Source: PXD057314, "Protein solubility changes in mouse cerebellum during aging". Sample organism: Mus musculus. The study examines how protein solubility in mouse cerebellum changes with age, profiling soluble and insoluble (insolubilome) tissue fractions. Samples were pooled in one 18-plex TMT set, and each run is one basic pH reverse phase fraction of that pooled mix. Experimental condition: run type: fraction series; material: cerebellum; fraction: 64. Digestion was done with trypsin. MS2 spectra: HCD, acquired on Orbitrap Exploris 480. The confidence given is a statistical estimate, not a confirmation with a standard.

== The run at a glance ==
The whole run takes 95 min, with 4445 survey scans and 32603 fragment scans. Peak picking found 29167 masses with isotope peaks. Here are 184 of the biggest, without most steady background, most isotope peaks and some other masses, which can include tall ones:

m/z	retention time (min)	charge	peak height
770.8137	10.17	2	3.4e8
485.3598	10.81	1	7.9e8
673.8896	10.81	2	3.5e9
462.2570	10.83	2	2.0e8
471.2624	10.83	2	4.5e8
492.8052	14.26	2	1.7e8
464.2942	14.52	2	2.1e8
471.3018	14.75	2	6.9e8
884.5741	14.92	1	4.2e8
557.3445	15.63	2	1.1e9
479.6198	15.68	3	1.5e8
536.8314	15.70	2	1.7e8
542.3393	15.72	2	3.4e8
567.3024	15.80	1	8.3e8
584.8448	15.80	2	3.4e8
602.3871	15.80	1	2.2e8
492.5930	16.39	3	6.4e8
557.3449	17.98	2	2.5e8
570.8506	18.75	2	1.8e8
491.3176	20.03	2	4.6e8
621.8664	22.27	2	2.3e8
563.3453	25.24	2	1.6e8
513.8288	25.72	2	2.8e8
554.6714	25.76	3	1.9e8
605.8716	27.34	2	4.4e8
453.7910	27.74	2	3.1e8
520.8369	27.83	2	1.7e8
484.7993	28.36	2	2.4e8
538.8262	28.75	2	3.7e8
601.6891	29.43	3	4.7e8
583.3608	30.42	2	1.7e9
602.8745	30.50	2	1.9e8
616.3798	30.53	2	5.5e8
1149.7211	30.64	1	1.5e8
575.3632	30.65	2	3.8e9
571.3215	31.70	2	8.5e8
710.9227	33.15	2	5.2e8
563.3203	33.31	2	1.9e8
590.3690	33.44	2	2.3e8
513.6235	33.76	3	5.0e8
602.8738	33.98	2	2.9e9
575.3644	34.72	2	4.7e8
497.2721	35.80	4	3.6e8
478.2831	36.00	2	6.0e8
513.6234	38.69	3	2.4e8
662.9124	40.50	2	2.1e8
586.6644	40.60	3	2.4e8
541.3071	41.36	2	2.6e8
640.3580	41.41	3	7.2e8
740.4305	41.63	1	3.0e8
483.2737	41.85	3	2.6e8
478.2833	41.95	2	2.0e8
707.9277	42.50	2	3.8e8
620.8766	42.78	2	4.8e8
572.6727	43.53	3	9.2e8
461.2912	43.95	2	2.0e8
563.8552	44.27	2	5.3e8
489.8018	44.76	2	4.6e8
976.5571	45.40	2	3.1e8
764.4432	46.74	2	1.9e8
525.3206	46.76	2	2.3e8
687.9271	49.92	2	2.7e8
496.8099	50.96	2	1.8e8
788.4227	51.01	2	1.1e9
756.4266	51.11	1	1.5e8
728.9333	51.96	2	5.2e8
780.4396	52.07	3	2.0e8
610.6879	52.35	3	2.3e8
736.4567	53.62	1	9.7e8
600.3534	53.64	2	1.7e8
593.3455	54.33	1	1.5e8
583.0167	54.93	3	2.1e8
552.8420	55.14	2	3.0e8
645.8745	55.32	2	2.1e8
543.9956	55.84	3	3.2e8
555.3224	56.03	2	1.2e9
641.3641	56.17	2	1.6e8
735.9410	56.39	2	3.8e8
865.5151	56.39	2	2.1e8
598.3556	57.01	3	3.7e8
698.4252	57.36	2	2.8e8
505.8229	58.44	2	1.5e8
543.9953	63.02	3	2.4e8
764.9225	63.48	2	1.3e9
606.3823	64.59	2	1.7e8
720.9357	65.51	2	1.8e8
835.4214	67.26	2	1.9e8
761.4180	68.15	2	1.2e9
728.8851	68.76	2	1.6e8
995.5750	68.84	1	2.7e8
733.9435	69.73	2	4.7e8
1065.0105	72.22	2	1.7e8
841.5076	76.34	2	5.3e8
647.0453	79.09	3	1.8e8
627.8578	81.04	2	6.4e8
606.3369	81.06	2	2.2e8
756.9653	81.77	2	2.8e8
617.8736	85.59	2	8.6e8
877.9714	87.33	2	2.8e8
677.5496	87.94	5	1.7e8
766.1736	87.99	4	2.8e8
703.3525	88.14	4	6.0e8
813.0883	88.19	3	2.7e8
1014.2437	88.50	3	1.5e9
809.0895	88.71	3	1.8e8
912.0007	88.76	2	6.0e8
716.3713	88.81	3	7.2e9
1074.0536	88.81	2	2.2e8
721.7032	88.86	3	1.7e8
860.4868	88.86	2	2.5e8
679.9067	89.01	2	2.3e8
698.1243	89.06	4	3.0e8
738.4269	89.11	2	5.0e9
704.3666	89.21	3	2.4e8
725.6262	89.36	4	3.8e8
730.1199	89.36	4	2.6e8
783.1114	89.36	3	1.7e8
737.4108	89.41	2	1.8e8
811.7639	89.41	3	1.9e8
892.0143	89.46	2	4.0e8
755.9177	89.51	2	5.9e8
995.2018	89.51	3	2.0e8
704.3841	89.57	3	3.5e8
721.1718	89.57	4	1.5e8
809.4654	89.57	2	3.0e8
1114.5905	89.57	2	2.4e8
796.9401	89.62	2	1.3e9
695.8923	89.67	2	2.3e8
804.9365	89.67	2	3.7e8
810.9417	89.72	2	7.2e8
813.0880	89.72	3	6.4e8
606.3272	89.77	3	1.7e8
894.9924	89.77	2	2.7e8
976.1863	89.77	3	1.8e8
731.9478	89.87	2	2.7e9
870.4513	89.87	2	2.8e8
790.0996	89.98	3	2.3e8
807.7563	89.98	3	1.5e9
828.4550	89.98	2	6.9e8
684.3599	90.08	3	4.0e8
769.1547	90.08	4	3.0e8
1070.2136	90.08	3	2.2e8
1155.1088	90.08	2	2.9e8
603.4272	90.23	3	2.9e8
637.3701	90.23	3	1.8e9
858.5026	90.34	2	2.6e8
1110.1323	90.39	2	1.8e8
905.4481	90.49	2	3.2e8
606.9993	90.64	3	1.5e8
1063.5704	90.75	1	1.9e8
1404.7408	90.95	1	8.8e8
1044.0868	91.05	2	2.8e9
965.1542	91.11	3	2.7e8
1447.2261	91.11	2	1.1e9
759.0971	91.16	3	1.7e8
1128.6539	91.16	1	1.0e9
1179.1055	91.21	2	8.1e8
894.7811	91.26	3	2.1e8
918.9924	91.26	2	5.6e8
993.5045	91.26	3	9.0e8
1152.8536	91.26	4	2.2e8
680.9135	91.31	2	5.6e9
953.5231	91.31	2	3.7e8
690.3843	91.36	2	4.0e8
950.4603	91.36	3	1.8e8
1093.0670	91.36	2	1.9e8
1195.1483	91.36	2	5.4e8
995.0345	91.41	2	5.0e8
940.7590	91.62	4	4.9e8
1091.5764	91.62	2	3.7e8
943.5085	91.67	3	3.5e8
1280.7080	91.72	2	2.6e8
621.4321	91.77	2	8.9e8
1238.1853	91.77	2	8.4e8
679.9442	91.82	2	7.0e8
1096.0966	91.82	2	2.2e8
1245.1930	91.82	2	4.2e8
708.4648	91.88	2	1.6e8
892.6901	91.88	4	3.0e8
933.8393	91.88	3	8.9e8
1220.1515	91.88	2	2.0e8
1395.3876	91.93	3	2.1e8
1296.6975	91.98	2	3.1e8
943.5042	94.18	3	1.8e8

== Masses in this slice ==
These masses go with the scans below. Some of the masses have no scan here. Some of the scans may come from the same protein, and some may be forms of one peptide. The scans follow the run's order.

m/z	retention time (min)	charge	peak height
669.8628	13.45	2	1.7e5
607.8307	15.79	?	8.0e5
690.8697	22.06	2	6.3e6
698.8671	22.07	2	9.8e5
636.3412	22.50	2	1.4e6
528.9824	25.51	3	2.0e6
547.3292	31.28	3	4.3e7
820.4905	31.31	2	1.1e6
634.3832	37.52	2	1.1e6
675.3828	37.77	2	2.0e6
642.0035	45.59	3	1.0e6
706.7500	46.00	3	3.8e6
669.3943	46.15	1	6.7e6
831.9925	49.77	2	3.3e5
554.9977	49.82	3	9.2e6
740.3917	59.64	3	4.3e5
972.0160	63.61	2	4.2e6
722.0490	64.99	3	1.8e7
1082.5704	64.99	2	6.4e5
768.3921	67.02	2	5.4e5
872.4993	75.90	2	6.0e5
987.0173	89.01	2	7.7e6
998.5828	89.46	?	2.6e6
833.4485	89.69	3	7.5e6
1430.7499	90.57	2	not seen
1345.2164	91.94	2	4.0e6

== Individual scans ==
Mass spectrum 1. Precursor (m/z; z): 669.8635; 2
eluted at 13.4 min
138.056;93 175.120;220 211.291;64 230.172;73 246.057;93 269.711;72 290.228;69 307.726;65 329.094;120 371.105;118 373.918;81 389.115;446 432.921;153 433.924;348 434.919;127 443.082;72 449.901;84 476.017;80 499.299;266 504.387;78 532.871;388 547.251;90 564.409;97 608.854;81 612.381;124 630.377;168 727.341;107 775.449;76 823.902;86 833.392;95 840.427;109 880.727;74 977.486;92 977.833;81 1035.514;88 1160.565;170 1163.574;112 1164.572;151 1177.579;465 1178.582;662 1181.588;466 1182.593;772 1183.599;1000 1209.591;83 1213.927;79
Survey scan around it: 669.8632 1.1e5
Fragment ions: 175.120 -> y1, 727.341 -> y6, 840.427 -> y7, 977.486 -> y8, 499.299 -> b2, 612.381 -> b3, 775.449 -> b4, 547.251 -> y5-NH3
Matches:
#1 [TMTpro]-GHIYNSTSR | good
From: E3 ubiquitin-protein ligase MYCBP2 (Mycbp2, Q7TPH6)

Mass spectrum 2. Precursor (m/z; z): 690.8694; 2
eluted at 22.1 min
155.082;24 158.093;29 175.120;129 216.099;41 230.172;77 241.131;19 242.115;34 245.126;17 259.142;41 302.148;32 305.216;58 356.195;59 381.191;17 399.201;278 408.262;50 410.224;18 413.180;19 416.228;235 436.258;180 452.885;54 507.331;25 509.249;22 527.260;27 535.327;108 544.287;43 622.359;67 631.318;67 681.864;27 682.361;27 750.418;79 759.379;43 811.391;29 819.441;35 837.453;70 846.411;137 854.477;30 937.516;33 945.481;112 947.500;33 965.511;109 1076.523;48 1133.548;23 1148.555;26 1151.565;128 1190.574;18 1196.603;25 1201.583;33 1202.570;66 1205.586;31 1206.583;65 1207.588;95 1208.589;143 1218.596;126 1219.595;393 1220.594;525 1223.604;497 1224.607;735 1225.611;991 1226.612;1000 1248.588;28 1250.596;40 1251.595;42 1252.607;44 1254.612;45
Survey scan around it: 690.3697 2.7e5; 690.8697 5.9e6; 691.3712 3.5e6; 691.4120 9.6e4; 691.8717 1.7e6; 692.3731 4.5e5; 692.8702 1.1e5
Fragment ions: 175.120 -> y1, 416.228 -> y4, 544.287 -> y5, 631.318 -> y6, 759.379 -> y7, 846.411 -> y8, 945.481 -> y9, 436.258 -> b1, 535.327 -> b2, 622.359 -> b3, 750.418 -> b4, 837.453 -> b5, 965.511 -> b6, 158.093 -> y1-NH3, 245.126 -> y2-NH3, 302.148 -> y3-NH3, 399.201 -> y4-NH3, 527.260 -> y5-NH3, 819.441 -> b5-H2O, 947.500 -> b6-H2O, 408.262 -> a1, 507.331 -> a2, 937.516 -> a6, 681.864 -> parent-H2O(2+), 682.361 -> parent-NH3(2+), 242.115 -> int(PGS), 305.216 -> whole tag
Matches:
#1 [TMTpro]-MVSQSQPGSR | firm
From: CLIP-associating protein 2 (Clasp2, Q8BRT1)

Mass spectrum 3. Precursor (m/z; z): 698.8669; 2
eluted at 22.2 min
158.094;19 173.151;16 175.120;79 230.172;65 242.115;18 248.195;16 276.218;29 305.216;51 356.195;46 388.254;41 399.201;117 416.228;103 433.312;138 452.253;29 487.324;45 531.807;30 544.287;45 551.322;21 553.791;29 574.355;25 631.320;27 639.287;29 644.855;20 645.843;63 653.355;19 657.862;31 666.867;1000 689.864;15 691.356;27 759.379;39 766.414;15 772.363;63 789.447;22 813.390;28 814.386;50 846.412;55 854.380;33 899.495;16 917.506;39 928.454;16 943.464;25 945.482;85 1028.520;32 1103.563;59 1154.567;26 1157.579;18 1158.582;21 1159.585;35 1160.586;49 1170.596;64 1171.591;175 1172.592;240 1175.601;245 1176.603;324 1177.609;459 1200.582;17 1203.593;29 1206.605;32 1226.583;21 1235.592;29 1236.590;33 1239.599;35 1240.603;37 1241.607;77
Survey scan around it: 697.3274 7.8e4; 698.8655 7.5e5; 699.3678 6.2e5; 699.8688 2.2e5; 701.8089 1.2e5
Relative to scan 2, this peptide measures about 15.99 Da heavier. Recurring here: scan 2's y1, y4, y5, y6, y7, y8 and y9. Moved by the same mass: scan 2's b1 to 452.253, b2 to 551.322, b4 to 766.414.
Fragment ions: 175.120 -> y1, 416.228 -> y4, 544.287 -> y5, 631.320 -> y6, 759.379 -> y7, 846.412 -> y8, 945.482 -> y9, 452.253 -> b1, 551.322 -> b2, 766.414 -> b4, 158.094 -> y1-NH3, 399.201 -> y4-NH3, 928.454 -> y9-NH3, 487.324 -> b2-CH4SO, 574.355 -> b3-CH4SO, 789.447 -> b5-CH4SO, 917.506 -> b6-CH4SO, 666.867 -> parent-CH4SO(2+), 689.864 -> parent-H2O(2+), 305.216 -> whole tag
Matches:
#1 [TMTpro]-M[Oxidation]VSQSQPGSR | good
From: CLIP-associating protein 2 (Clasp2, Q8BRT1)

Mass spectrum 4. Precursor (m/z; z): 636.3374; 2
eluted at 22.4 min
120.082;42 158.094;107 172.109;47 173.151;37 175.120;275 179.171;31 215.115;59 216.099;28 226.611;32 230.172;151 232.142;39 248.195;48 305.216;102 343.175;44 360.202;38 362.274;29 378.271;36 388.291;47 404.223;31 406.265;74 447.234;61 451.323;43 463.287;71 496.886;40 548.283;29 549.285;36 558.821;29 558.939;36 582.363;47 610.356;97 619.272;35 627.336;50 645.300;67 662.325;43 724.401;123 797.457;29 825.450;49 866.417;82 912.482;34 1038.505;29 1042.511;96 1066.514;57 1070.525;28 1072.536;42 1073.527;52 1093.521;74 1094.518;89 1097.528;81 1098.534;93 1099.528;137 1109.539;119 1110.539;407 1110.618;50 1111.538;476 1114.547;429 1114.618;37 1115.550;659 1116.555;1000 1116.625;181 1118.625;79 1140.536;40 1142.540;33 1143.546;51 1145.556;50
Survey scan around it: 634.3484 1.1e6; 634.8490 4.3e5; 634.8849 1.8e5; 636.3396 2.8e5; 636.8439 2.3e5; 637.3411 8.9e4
Fragment ions: 175.120 -> y1, 232.142 -> y2, 360.202 -> y3, 447.234 -> y4, 548.283 -> y5, 662.325 -> y6, 866.417 -> y8, 406.265 -> b1, 463.287 -> b2, 610.356 -> b3, 724.401 -> b4, 825.450 -> b5, 912.482 -> b6, 158.094 -> y1-NH3, 215.115 -> y2-NH3, 343.175 -> y3-NH3, 645.300 -> y6-NH3, 378.271 -> a1, 582.363 -> a3, 797.457 -> a5, 627.336 -> parent-H2O(2+), 120.082 -> imm. F, 305.216 -> whole tag
Matches:
#1 [TMTpro]-TGFNTSQGR | good
From: Endoplasmic reticulum transmembrane helix translocase (Atp13a1, Q9EPE9)

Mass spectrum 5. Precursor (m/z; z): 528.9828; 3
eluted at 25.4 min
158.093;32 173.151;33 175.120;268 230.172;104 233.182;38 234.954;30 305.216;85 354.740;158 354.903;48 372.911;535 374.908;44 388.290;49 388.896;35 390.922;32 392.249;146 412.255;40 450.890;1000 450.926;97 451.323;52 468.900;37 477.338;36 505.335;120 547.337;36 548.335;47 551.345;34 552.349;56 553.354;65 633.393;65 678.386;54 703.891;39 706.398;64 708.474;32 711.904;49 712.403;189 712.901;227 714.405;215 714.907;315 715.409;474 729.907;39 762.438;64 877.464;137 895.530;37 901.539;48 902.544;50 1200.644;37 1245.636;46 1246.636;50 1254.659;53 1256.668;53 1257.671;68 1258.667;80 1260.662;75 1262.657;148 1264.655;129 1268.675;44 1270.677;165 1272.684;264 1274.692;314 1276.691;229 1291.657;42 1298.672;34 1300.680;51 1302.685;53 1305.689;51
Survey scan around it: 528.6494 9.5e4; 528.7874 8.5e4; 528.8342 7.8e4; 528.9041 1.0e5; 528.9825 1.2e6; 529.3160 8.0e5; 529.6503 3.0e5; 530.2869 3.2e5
Fragment ions: 175.120 -> y1, 708.474 -> y3, 354.740 -> y3(2+), 412.255 -> y4(2+), 392.249 -> b1, 505.335 -> b2, 633.393 -> b3, 762.438 -> b4, 877.464 -> b5, 158.093 -> y1-NH3, 477.338 -> a2, 305.216 -> whole tag
Matches:
#1 [TMTpro]-SIQEDTK[TMTpro]R | good
From: EH domain-binding protein 1 (Ehbp1, Q69ZW3)

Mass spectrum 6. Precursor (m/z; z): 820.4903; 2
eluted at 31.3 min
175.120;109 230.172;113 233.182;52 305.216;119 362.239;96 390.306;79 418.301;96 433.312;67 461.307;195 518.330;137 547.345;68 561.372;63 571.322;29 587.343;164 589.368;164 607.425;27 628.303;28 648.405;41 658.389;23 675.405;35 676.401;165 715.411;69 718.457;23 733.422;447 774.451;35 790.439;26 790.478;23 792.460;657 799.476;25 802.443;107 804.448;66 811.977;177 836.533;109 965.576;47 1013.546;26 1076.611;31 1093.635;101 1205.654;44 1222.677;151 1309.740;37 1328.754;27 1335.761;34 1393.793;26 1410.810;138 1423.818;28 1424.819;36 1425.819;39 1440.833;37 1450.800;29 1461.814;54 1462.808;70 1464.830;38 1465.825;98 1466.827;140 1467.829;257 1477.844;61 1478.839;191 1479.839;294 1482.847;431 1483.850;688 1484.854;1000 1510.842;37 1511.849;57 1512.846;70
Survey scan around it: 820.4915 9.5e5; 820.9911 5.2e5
Fragment ions: 175.120 -> y1, 607.425 -> y2, 836.533 -> y4, 965.576 -> y5, 1093.635 -> y6, 1222.677 -> y7, 418.301 -> b1, 547.345 -> b2, 675.405 -> b3, 804.448 -> b4, 718.457 -> y3-NH3, 1076.611 -> y6-NH3, 1205.654 -> y7-NH3, 390.306 -> a1, 811.977 -> parent-NH3(2+), 305.216 -> whole tag
Matches:
#1 [TMTpro]-IEQETQK[TMTpro]R | firm
From: Rho-associated protein kinase 2 (Rock2, P70336)

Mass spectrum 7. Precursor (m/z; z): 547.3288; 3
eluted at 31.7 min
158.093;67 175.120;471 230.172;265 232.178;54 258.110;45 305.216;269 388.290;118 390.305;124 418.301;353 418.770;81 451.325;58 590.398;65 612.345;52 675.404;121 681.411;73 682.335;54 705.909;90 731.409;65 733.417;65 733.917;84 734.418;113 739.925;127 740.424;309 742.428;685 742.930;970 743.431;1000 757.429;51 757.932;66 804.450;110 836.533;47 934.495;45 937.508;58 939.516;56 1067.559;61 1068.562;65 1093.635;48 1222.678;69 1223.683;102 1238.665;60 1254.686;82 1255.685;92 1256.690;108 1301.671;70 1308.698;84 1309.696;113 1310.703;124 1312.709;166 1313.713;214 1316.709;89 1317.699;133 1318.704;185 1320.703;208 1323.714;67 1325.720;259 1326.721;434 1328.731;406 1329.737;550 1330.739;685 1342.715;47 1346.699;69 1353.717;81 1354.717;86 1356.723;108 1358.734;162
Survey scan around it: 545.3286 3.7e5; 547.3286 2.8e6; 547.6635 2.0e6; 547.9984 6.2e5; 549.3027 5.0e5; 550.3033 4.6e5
Same neutral mass as scan 6, at another charge and at about the same time. Recurring here: that scan's b1, b3, b4, y1, y4, y6 and y7.
Fragment ions: 175.120 -> y1, 836.533 -> y4, 418.770 -> y4(2+), 1093.635 -> y6, 1222.678 -> y7, 418.301 -> b1, 675.404 -> b3, 804.450 -> b4, 158.093 -> y1-NH3, 590.398 -> y2-NH3, 390.305 -> a1, 305.216 -> whole tag, 1223.683 -> y7 isotope
Matches:
#1 [TMTpro]-IEQETQK[TMTpro]R | good
From: Rho-associated protein kinase 2 (Rock2, P70336)

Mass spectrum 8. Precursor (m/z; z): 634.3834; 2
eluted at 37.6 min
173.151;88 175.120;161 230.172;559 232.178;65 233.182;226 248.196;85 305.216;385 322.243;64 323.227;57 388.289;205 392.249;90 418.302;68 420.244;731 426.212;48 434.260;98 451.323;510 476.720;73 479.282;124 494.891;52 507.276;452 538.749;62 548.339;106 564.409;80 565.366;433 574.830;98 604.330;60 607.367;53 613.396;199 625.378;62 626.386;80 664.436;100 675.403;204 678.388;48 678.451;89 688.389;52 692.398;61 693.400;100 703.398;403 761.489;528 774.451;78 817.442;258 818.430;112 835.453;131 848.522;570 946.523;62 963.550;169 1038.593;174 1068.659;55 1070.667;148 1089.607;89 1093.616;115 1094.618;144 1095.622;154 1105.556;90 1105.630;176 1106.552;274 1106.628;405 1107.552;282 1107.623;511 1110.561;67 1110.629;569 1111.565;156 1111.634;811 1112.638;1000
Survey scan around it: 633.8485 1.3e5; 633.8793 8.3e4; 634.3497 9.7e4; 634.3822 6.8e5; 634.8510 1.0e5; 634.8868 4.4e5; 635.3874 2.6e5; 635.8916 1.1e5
Fragment ions: -
Matches: unidentified

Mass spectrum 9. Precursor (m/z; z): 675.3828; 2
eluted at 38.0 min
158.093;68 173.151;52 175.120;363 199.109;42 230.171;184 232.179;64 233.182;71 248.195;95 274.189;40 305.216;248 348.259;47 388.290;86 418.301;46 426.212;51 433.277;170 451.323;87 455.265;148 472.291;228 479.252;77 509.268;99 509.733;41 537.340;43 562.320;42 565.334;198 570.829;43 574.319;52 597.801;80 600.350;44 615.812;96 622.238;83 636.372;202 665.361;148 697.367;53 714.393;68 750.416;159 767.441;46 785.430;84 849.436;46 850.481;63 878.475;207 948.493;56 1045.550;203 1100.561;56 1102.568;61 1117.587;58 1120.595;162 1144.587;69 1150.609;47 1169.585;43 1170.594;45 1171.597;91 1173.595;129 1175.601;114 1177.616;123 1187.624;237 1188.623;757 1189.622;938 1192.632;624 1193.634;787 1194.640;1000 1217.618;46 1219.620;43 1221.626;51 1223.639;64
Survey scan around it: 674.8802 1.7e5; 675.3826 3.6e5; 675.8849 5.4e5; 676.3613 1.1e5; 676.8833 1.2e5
Fragment ions: 175.120 -> y1, 274.189 -> y2, 472.291 -> y4, 600.350 -> y5, 714.393 -> y6, 785.430 -> y7, 948.493 -> y8, 565.334 -> b2, 636.372 -> b3, 750.416 -> b4, 878.475 -> b5, 158.093 -> y1-NH3, 455.265 -> y4-NH3, 697.367 -> y6-NH3, 537.340 -> a2, 850.481 -> a5, 305.216 -> whole tag
Matches:
#1 [TMTpro]-PYANQPTVR | firm
From: DNA-directed RNA polymerase II subunit RPB3 (Polr2c, P97760)

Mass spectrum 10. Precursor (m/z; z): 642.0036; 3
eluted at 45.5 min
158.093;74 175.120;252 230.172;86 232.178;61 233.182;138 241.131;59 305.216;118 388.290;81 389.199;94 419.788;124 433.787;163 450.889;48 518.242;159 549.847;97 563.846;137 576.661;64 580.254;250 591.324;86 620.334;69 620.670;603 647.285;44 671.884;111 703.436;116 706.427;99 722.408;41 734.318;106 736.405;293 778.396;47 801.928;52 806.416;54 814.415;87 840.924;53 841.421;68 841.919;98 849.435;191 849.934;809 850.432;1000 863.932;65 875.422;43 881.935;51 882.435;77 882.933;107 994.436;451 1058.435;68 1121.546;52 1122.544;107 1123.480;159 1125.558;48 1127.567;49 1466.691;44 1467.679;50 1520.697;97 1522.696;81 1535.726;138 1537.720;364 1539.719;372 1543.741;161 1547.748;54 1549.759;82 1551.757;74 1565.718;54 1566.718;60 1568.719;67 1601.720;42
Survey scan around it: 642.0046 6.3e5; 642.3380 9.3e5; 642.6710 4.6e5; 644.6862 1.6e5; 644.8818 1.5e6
Fragment ions: 175.120 -> y1, 1058.435 -> y8, 433.787 -> b2(2+), 563.846 -> b4(2+), 671.884 -> b6(2+), 736.405 -> b7(2+), 801.928 -> b8(2+), 158.093 -> y1-NH3, 389.199 -> y3-CH4SO, 518.242 -> y4-CH4SO, 647.285 -> y5-CH4SO, 734.318 -> y6-CH4SO, 994.436 -> y8-CH4SO, 1123.480 -> y9-CH4SO, 620.670 -> parent-CH4SO(3+), 305.216 -> whole tag
Matches:
#1 [TMTpro]-K[TMTpro]EPYSEEMM[Oxidation]R | fair
#2 [TMTpro]-K[TMTpro]EPYSEEM[Oxidation]MR | speculative
These differ only in where the modification sits.
From: Tight junction protein 1 (Tjp1, P39447)

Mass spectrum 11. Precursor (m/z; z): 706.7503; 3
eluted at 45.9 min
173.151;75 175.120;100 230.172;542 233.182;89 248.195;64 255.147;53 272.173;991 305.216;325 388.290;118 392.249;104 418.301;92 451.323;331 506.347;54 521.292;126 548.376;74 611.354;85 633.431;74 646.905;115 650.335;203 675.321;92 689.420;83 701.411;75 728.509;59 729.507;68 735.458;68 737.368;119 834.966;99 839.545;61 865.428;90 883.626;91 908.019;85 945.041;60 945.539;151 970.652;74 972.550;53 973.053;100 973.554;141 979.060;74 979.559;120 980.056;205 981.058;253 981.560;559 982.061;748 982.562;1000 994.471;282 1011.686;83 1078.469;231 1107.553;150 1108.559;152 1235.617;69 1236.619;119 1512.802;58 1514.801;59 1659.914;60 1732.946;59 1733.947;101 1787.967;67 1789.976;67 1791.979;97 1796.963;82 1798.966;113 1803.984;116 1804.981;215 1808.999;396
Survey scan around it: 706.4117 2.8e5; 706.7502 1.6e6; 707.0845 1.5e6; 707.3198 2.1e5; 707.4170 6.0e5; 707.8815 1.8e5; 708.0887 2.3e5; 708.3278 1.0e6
Fragment ions: 451.323 -> y1, 883.626 -> y2, 1011.686 -> y3, 506.347 -> y3(2+), 392.249 -> b1, 521.292 -> b2, 650.335 -> b3, 737.368 -> b4, 865.428 -> b5, 994.471 -> b6, 1107.553 -> b7, 1235.617 -> b8, 305.216 -> whole tag, 1108.559 -> b7 isotope
Matches:
#1 [TMTpro]-SEESQEIQK[TMTpro]K[TMTpro] | firm
From: Rho-associated protein kinase 2 (Rock2, P70336)

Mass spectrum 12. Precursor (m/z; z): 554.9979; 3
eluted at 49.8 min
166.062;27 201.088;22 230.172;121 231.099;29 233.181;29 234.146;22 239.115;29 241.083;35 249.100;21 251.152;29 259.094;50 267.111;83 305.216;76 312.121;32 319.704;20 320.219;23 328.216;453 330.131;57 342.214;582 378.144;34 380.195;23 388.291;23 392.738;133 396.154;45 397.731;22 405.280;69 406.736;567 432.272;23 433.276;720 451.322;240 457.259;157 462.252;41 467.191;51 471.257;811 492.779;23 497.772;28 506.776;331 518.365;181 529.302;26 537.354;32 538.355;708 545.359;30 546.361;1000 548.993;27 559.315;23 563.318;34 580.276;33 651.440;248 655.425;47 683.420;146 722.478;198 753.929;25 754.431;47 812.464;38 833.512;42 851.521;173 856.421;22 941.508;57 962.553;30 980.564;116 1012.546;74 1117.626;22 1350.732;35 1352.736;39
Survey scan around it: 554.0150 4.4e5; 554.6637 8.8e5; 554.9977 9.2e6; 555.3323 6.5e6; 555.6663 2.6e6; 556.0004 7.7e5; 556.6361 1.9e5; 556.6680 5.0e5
Fragment ions: 451.322 -> y1, 538.355 -> y2, 651.440 -> y3, 722.478 -> y4, 851.521 -> y5, 980.564 -> y6, 1117.626 -> y7, 559.315 -> y7(2+), 433.276 -> b1, 546.361 -> b2, 683.420 -> b3, 342.214 -> b3(2+), 812.464 -> b4, 406.736 -> b4(2+), 941.508 -> b5, 471.257 -> b5(2+), 1012.546 -> b6, 506.776 -> b6(2+), 563.318 -> b7(2+), 833.512 -> y5-H2O, 962.553 -> y6-H2O, 397.731 -> b4-H2O(2+), 462.252 -> b5-H2O(2+), 497.772 -> b6-H2O(2+), 405.280 -> a1, 518.365 -> a2, 655.425 -> a3, 548.993 -> parent-H2O(3+), 201.088 -> int(EA), 231.099 -> int(EE-CO), 239.115 -> int(HE-CO), 241.083 -> int(EE-H2O), 249.100 -> int(HE-H2O), 251.152 -> int(IH), 259.094 -> int(EE), 267.111 -> int(HE), 312.121 -> int(EEA-H2O), 330.131 -> int(EEA), 378.144 -> int(HEE-H2O), 380.195 -> int(IHE), 396.154 -> int(HEE), 467.191 -> int(HEEA), 305.216 -> whole tag
Matches:
#1 [TMTpro]-QIHEEALSK[TMTpro] | firm
From: Presequence protease, mitochondrial (Pitrm1, Q8K411)

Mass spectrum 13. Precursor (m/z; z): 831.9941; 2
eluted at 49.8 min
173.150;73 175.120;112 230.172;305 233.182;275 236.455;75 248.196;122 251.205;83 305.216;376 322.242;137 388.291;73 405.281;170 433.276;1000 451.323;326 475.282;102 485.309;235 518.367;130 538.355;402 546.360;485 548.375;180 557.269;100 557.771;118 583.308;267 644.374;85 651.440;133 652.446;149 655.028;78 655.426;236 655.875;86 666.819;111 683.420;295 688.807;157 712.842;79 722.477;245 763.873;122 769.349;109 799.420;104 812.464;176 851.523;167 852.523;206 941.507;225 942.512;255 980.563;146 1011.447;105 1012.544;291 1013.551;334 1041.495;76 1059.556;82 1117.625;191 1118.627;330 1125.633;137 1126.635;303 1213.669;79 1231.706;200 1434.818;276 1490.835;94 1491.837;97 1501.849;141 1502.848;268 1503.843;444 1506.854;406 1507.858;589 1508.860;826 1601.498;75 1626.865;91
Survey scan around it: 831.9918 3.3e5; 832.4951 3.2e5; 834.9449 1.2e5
The same neutral mass as scan 12, at another charge and at about the same time. The peaks in common include scan 12's b6, y1, y2, y3, y4, y5, y6 and y7.
Fragment ions: 451.323 -> y1, 538.355 -> y2, 651.440 -> y3, 722.477 -> y4, 851.523 -> y5, 980.563 -> y6, 1117.625 -> y7, 433.276 -> b1, 546.360 -> b2, 683.420 -> b3, 812.464 -> b4, 941.507 -> b5, 1012.544 -> b6, 1125.633 -> b7, 405.281 -> a1, 518.367 -> a2, 655.426 -> a3, 305.216 -> whole tag, 942.512 -> b5 isotope, 1013.551 -> b6 isotope
Matches:
#1 [TMTpro]-QIHEEALSK[TMTpro] | firm
From: Presequence protease, mitochondrial (Pitrm1, Q8K411)

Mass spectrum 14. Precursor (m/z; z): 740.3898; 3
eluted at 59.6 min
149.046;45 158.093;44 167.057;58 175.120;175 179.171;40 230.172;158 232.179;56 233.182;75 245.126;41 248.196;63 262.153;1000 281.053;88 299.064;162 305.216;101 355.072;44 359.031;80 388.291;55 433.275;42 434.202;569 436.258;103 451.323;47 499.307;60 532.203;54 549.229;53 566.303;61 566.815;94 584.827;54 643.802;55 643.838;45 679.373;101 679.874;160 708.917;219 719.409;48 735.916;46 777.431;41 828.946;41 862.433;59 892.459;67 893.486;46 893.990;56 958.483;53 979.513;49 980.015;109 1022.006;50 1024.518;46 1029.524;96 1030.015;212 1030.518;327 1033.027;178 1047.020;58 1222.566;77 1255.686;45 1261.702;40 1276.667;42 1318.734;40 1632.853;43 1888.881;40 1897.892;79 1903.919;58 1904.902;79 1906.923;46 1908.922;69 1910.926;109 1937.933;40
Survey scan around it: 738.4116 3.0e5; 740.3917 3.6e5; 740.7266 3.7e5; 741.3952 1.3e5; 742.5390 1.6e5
Fragment ions: 175.120 -> y1, 262.153 -> y2, 434.202 -> y4, 549.229 -> y5, 862.433 -> y8, 1222.566 -> y12, 892.459 -> y14(2+), 436.258 -> b1, 499.307 -> b3(2+), 679.373 -> b7(2+), 735.916 -> b8(2+), 893.486 -> b11(2+), 979.513 -> b13(2+), 158.093 -> y1-NH3, 245.126 -> y2-NH3, 532.203 -> y5-NH3, 777.431 -> b9-H2O(2+), 305.216 -> whole tag, 679.874 -> b7(2+) isotope, 893.990 -> b11(2+) isotope, 980.015 -> b13(2+) isotope
Matches:
#1 [TMTpro]-MEK[TMTpro]GSSELTVDGDSR | firm
From: Transcriptional repressor p66 alpha (Gatad2a, Q8CHY6)

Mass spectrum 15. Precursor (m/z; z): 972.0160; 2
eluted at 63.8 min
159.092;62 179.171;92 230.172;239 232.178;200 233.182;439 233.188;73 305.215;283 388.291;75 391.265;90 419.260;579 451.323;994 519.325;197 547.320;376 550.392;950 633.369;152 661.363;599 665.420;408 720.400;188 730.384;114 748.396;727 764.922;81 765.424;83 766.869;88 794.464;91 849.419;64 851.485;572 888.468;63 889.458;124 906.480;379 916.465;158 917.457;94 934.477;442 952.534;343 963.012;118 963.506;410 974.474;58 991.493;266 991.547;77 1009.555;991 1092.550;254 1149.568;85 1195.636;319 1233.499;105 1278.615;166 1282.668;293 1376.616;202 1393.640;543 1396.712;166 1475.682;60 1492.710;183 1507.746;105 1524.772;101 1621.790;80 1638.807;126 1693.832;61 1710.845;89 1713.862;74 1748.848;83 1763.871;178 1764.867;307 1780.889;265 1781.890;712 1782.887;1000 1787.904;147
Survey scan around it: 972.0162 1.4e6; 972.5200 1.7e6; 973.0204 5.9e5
Fragment ions: 451.323 -> y1, 550.392 -> y2, 665.420 -> y3, 794.464 -> y4, 851.485 -> y5, 952.534 -> y6, 1009.555 -> y7, 1195.636 -> y8, 1282.668 -> y9, 1396.712 -> y10, 1524.772 -> y11, 419.260 -> b1, 547.320 -> b2, 661.363 -> b3, 748.396 -> b4, 934.477 -> b5, 991.493 -> b6, 1092.550 -> b7, 1149.568 -> b8, 1278.615 -> b9, 1393.640 -> b10, 1492.710 -> b11, 991.547 -> y7-H2O, 1507.746 -> y11-NH3, 730.384 -> b4-H2O, 916.465 -> b5-H2O, 917.457 -> b5-NH3, 974.474 -> b6-NH3, 1376.616 -> b10-NH3, 1475.682 -> b11-NH3, 391.265 -> a1, 519.325 -> a2, 633.369 -> a3, 720.400 -> a4, 906.480 -> a5, 963.012 -> parent-H2O(2+), 963.506 -> parent-NH3(2+), 159.092 -> imm. W, 305.215 -> whole tag
Matches:
#1 [TMTpro]-NQNSWGTGEDVK[TMTpro] | firm
From: Lamin-B1 (Lmnb1, P14733)

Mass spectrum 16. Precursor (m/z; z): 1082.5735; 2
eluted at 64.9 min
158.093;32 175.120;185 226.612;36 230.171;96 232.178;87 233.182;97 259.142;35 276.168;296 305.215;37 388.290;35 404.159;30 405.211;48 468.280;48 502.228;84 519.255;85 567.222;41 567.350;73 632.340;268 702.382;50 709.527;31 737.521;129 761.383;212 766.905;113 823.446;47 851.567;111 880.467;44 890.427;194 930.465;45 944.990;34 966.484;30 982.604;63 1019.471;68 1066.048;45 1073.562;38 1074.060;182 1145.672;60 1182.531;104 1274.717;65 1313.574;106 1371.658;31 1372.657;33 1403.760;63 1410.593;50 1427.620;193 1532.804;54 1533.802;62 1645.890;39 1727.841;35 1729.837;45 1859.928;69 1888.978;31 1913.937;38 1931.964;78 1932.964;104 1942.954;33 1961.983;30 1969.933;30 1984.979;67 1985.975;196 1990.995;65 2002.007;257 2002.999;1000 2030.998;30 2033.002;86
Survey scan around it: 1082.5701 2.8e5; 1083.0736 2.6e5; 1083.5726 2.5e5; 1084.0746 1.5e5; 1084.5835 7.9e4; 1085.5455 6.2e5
Fragment ions: 175.120 -> y1, 276.168 -> y2, 405.211 -> y3, 519.255 -> y4, 632.340 -> y5, 761.383 -> y6, 890.427 -> y7, 1019.471 -> y8, 1182.531 -> y9, 1313.574 -> y10, 1427.620 -> y11, 737.521 -> b1, 851.567 -> b2, 982.604 -> b3, 1145.672 -> b4, 1274.717 -> b5, 1403.760 -> b6, 702.382 -> b6(2+), 1532.804 -> b7, 766.905 -> b7(2+), 1645.890 -> b8, 823.446 -> b8(2+), 880.467 -> b9(2+), 1888.978 -> b10, 944.990 -> b10(2+), 158.093 -> y1-NH3, 259.142 -> y2-NH3, 502.228 -> y4-NH3, 1410.593 -> y11-NH3, 709.527 -> a1, 1073.562 -> parent-H2O(2+), 1074.060 -> parent-NH3(2+), 305.215 -> whole tag, 1533.802 -> b7 isotope
Matches:
#1 [TMTpro]-K[TMTpro]NMYEEEINETR | firm
From: Lamin-B1 (Lmnb1, P14733)

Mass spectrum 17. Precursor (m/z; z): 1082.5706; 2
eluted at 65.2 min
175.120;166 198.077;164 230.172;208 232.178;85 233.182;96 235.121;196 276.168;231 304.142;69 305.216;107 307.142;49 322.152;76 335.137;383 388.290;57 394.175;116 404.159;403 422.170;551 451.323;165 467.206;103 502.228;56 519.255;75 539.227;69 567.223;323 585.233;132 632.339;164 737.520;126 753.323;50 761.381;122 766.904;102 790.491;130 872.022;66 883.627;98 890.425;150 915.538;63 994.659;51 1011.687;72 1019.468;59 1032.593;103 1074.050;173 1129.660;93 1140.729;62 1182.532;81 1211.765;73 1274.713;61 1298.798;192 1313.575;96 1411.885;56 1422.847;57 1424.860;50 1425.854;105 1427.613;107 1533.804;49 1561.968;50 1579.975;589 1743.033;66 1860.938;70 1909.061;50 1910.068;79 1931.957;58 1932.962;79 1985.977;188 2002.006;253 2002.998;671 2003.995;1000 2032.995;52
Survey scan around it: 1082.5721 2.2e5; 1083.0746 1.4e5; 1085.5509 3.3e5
Same precursor as scan 16 and at about the same time. Shared peaks include that scan's y4, y5, y6, y7, y8, y9, y10 and y11.
Fragment ions: 175.120 -> y1, 276.168 -> y2, 519.255 -> y4, 632.339 -> y5, 761.381 -> y6, 890.425 -> y7, 1019.468 -> y8, 1182.532 -> y9, 1313.575 -> y10, 1427.613 -> y11, 737.520 -> b1, 1274.713 -> b5, 766.904 -> b7(2+), 502.228 -> y4-NH3, 1074.050 -> parent-NH3(2+), 305.216 -> whole tag
Matches:
#1 [TMTpro]-K[TMTpro]NMYEEEINETR | firm
From: Lamin-B1 (Lmnb1, P14733)

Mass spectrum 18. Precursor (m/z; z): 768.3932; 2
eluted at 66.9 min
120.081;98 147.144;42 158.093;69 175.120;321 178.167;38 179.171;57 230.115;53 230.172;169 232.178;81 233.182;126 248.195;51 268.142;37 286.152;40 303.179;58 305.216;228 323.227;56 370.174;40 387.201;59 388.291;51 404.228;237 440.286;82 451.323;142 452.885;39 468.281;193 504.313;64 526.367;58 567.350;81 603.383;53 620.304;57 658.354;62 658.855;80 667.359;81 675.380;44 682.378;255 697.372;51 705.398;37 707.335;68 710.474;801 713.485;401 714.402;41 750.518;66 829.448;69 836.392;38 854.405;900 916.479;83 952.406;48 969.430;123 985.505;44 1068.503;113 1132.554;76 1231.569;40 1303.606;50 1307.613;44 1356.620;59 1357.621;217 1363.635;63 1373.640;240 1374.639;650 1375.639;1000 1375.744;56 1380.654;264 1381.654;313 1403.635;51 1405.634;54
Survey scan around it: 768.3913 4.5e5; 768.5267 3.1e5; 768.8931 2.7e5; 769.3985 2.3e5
Fragment ions: 175.120 -> y1, 303.179 -> y2, 404.228 -> y3, 620.304 -> y5, 707.335 -> y6, 854.405 -> y7, 969.430 -> y8, 1068.503 -> y9, 468.281 -> b1, 567.350 -> b2, 682.378 -> b3, 829.448 -> b4, 916.479 -> b5, 1132.554 -> b7, 158.093 -> y1-NH3, 286.152 -> y2-NH3, 387.201 -> y3-NH3, 836.392 -> y7-H2O, 952.406 -> y8-NH3, 985.505 -> b6-H2O, 440.286 -> a1, 120.081 -> imm. F, 305.216 -> whole tag
Matches:
#1 [TMTpro]-YVDFSSETQR | firm
From: RNA-binding region-containing protein 3 (Rnpc3, Q3UZ01)

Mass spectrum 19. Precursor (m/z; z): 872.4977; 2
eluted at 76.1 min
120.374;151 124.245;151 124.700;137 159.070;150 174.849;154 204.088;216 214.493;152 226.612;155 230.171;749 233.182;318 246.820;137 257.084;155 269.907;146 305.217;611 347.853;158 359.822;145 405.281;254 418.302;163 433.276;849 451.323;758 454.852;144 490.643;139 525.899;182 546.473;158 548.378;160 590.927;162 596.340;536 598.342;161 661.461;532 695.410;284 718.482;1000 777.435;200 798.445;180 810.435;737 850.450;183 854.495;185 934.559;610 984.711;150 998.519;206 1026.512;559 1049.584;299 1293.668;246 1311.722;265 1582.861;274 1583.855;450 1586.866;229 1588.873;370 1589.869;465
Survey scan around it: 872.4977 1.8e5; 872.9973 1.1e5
Fragment ions: 451.323 -> y1, 661.461 -> y3, 718.482 -> y4, 934.559 -> y6, 1049.584 -> y7, 1311.722 -> y9, 433.276 -> b1, 596.340 -> b2, 695.410 -> b3, 810.435 -> b4, 1026.512 -> b6, 1293.668 -> b9, 405.281 -> a1, 998.519 -> a6, 305.217 -> whole tag
Matches:
#1 [TMTpro]-QYVDSEGPLK[TMTpro] | firm
From: TAF5-like RNA polymerase II p300/CBP-associated factor-associated factor 65 kDa subunit 5L (Taf5l, Q91WQ5)

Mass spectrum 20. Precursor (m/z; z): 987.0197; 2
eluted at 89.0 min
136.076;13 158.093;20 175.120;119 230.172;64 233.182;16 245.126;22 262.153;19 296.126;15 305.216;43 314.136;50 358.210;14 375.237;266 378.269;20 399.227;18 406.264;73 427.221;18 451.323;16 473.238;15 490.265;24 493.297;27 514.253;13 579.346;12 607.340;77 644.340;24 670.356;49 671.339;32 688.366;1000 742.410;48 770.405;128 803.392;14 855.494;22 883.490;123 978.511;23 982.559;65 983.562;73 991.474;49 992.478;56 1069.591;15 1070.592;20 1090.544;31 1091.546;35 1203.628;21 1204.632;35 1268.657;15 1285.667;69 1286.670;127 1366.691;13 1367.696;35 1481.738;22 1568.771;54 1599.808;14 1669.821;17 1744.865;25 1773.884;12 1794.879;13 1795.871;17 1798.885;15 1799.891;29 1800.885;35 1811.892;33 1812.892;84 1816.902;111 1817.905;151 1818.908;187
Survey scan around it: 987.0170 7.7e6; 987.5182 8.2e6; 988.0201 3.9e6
Fragment ions: 175.120 -> y1, 262.153 -> y2, 375.237 -> y3, 490.265 -> y4, 688.366 -> y6, 803.392 -> y7, 991.474 -> y9, 1090.544 -> y10, 1203.628 -> y11, 1366.691 -> y12, 406.264 -> b1, 493.297 -> b2, 607.340 -> b3, 770.405 -> b4, 883.490 -> b5, 982.559 -> b6, 1069.591 -> b7, 1285.667 -> b9, 158.093 -> y1-NH3, 245.126 -> y2-NH3, 358.210 -> y3-NH3, 473.238 -> y4-NH3, 670.356 -> y6-H2O, 671.339 -> y6-NH3, 378.269 -> a1, 579.346 -> a3, 742.410 -> a4, 855.494 -> a5, 978.511 -> parent-NH3(2+), 296.126 -> int(TDP-H2O), 314.136 -> int(TDP), 427.221 -> int(PTDL), 514.253 -> int(PTDLS), 136.076 -> imm. Y, 305.216 -> whole tag, 983.562 -> b6 isotope, 992.478 -> y9 isotope, 1091.546 -> y10 isotope
Matches:
#1 [TMTpro]-TSNYLVSTDPTDLSR | firm
From: Tubby-related protein 3 (Tulp3, O88413)

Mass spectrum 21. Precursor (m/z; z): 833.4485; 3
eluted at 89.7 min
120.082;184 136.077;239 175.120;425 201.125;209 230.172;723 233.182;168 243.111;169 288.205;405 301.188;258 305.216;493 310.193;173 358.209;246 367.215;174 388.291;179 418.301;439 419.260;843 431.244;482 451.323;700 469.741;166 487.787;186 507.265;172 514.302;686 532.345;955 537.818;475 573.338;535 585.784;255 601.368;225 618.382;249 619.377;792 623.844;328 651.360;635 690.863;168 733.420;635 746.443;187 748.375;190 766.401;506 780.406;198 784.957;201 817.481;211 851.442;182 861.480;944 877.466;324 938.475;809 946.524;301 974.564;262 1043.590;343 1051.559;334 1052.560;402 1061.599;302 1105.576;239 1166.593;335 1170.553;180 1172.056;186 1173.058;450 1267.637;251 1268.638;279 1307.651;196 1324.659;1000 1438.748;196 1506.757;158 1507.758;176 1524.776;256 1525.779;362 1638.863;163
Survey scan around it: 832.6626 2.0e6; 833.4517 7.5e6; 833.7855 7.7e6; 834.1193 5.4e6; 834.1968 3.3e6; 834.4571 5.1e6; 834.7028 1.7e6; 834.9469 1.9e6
Fragment ions: 175.120 -> y1, 288.205 -> y2, 514.302 -> y4, 651.360 -> y5, 780.406 -> y6, 851.442 -> y7, 938.475 -> y8, 469.741 -> y8(2+), 1051.559 -> y9, 1166.593 -> y10, 1267.637 -> y11, 1324.659 -> y12, 1524.776 -> y14, 419.260 -> b1, 532.345 -> b2, 619.377 -> b3, 733.420 -> b4, 861.480 -> b5, 974.564 -> b6, 1061.599 -> b7, 1506.757 -> y14-H2O, 1507.758 -> y14-NH3, 601.368 -> b3-H2O, 1043.590 -> b7-H2O, 201.125 -> int(IS), 243.111 -> int(NQ), 305.216 -> whole tag, 1052.560 -> y9 isotope, 1268.638 -> y11 isotope, 1525.779 -> y14 isotope
Matches:
#1 [TMTpro]-NISNQLSIGTDISAEHPELR | firm
From: Secernin-2 (Scrn2, Q8VCA8)

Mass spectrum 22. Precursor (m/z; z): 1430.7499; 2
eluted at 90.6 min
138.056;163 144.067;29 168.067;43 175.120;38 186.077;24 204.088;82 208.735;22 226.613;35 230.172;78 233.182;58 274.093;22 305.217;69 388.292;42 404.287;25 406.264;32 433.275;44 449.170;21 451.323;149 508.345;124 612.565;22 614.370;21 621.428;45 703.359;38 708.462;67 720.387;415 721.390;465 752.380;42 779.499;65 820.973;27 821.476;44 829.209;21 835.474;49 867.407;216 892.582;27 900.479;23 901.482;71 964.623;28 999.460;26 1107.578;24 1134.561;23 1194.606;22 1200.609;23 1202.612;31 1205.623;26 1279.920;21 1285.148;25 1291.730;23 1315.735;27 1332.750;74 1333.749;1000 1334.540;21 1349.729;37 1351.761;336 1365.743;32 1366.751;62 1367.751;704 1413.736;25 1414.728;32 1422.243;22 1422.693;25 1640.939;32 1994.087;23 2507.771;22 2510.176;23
Fragment ions: 451.323 -> y1, 508.345 -> y2, 621.428 -> y3, 708.462 -> y4, 779.499 -> y5, 892.582 -> y6, 1994.087 -> y18, 406.264 -> b1, 752.380 -> b5, 867.407 -> b6, 1134.561 -> b9, 1422.243 -> parent-NH3(2+), 305.217 -> whole tag
Matches:
#1 [TMTpro]-TSGSDDPGLSSSTDSAQALASLGK[TMTpro] | good
From: EH domain-binding protein 1 (Ehbp1, Q69ZW3)

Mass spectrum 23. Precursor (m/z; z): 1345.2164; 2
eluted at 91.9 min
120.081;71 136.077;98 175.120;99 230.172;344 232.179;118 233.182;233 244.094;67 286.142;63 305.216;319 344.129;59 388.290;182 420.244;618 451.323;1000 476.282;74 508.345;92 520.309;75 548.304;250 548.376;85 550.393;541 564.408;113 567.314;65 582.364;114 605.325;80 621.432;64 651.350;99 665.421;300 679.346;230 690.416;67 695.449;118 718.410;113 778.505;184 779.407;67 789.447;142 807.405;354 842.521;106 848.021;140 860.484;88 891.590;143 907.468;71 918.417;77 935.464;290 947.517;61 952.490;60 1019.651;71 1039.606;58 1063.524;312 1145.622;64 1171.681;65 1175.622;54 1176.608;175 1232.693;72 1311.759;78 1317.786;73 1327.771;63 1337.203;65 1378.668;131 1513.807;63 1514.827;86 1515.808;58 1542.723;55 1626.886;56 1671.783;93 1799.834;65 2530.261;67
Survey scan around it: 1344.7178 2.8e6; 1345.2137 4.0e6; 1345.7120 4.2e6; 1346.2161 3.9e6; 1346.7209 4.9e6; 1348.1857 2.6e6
Fragment ions: 451.323 -> y1, 550.393 -> y2, 665.421 -> y3, 778.505 -> y4, 891.590 -> y5, 1019.651 -> y6, 1311.759 -> y8, 1513.807 -> y10, 420.244 -> b1, 548.304 -> b2, 679.346 -> b3, 807.405 -> b4, 935.464 -> b5, 1063.524 -> b6, 1176.608 -> b7, 1378.668 -> b9, 520.309 -> a2, 651.350 -> a3, 779.407 -> a4, 907.468 -> a5, 136.077 -> imm. Y, 305.216 -> whole tag
Matches:
#1 [TMTpro]-DQMQQQLSDYEQLLDVK[TMTpro] | firm
From: Lamin-B1 (Lmnb1, P14733)

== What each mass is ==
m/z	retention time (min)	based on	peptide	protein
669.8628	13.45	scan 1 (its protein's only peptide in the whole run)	[TMTpro]-GHIYNSTSR	Mycbp2 (rests on one peptide)
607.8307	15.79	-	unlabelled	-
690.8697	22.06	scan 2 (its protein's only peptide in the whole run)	[TMTpro]-MVSQSQPGSR	Clasp2 (rests on one peptide)
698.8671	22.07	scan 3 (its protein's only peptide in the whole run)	[TMTpro]-M[Oxidation]VSQSQPGSR	Clasp2 (rests on one peptide)
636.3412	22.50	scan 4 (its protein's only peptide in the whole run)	[TMTpro]-TGFNTSQGR	Atp13a1 (rests on one peptide)
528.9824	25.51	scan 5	[TMTpro]-SIQEDTK[TMTpro]R	Ehbp1
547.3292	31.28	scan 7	[TMTpro]-IEQETQK[TMTpro]R	Rock2
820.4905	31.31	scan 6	[TMTpro]-IEQETQK[TMTpro]R	Rock2
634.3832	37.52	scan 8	unlabelled	-
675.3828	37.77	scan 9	[TMTpro]-PYANQPTVR	Polr2c
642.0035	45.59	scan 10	[TMTpro]-K[TMTpro]EPYSEEMM[Oxidation]R (site uncertain)	Tjp1
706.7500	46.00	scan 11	[TMTpro]-SEESQEIQK[TMTpro]K[TMTpro]	Rock2
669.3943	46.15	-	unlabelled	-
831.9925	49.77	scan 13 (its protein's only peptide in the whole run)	[TMTpro]-QIHEEALSK[TMTpro]	Pitrm1 (rests on one peptide)
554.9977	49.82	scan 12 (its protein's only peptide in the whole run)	[TMTpro]-QIHEEALSK[TMTpro]	Pitrm1 (rests on one peptide)
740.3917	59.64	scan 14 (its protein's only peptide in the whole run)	[TMTpro]-MEK[TMTpro]GSSELTVDGDSR	Gatad2a (rests on one peptide)
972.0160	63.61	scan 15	[TMTpro]-NQNSWGTGEDVK[TMTpro]	Lmnb1
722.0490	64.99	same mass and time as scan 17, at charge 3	[TMTpro]-K[TMTpro]NMYEEEINETR	Lmnb1
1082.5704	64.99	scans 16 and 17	[TMTpro]-K[TMTpro]NMYEEEINETR	Lmnb1
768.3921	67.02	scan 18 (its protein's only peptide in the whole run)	[TMTpro]-YVDFSSETQR	Rnpc3 (rests on one peptide)
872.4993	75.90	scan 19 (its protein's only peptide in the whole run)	[TMTpro]-QYVDSEGPLK[TMTpro]	Taf5l (rests on one peptide)
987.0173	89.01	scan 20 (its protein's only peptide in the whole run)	[TMTpro]-TSNYLVSTDPTDLSR	Tulp3 (rests on one peptide)
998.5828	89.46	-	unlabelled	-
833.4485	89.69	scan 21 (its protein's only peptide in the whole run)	[TMTpro]-NISNQLSIGTDISAEHPELR	Scrn2 (rests on one peptide)
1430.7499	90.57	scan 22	[TMTpro]-TSGSDDPGLSSSTDSAQALASLGK[TMTpro]	Ehbp1
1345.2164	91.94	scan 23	[TMTpro]-DQMQQQLSDYEQLLDVK[TMTpro]	Lmnb1

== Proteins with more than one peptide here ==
- Scans 5 and 22: 2 peptides of EH domain-binding protein 1 (Ehbp1, Q69ZW3). These scans cover residues 673-696 and 1038-1045 of its 1231 residues.
- Scans 6, 7 and 11: 2 peptides of Rho-associated protein kinase 2 (Rock2, P70336). These scans cover residues 439-448 and 796-803 of its 1388 residues.
- Scans 15, 16, 17 and 23: 3 peptides of Lamin-B1 (Lmnb1, P14733). These scans cover residues 210-221, 352-368 and 518-529 of its 588 residues.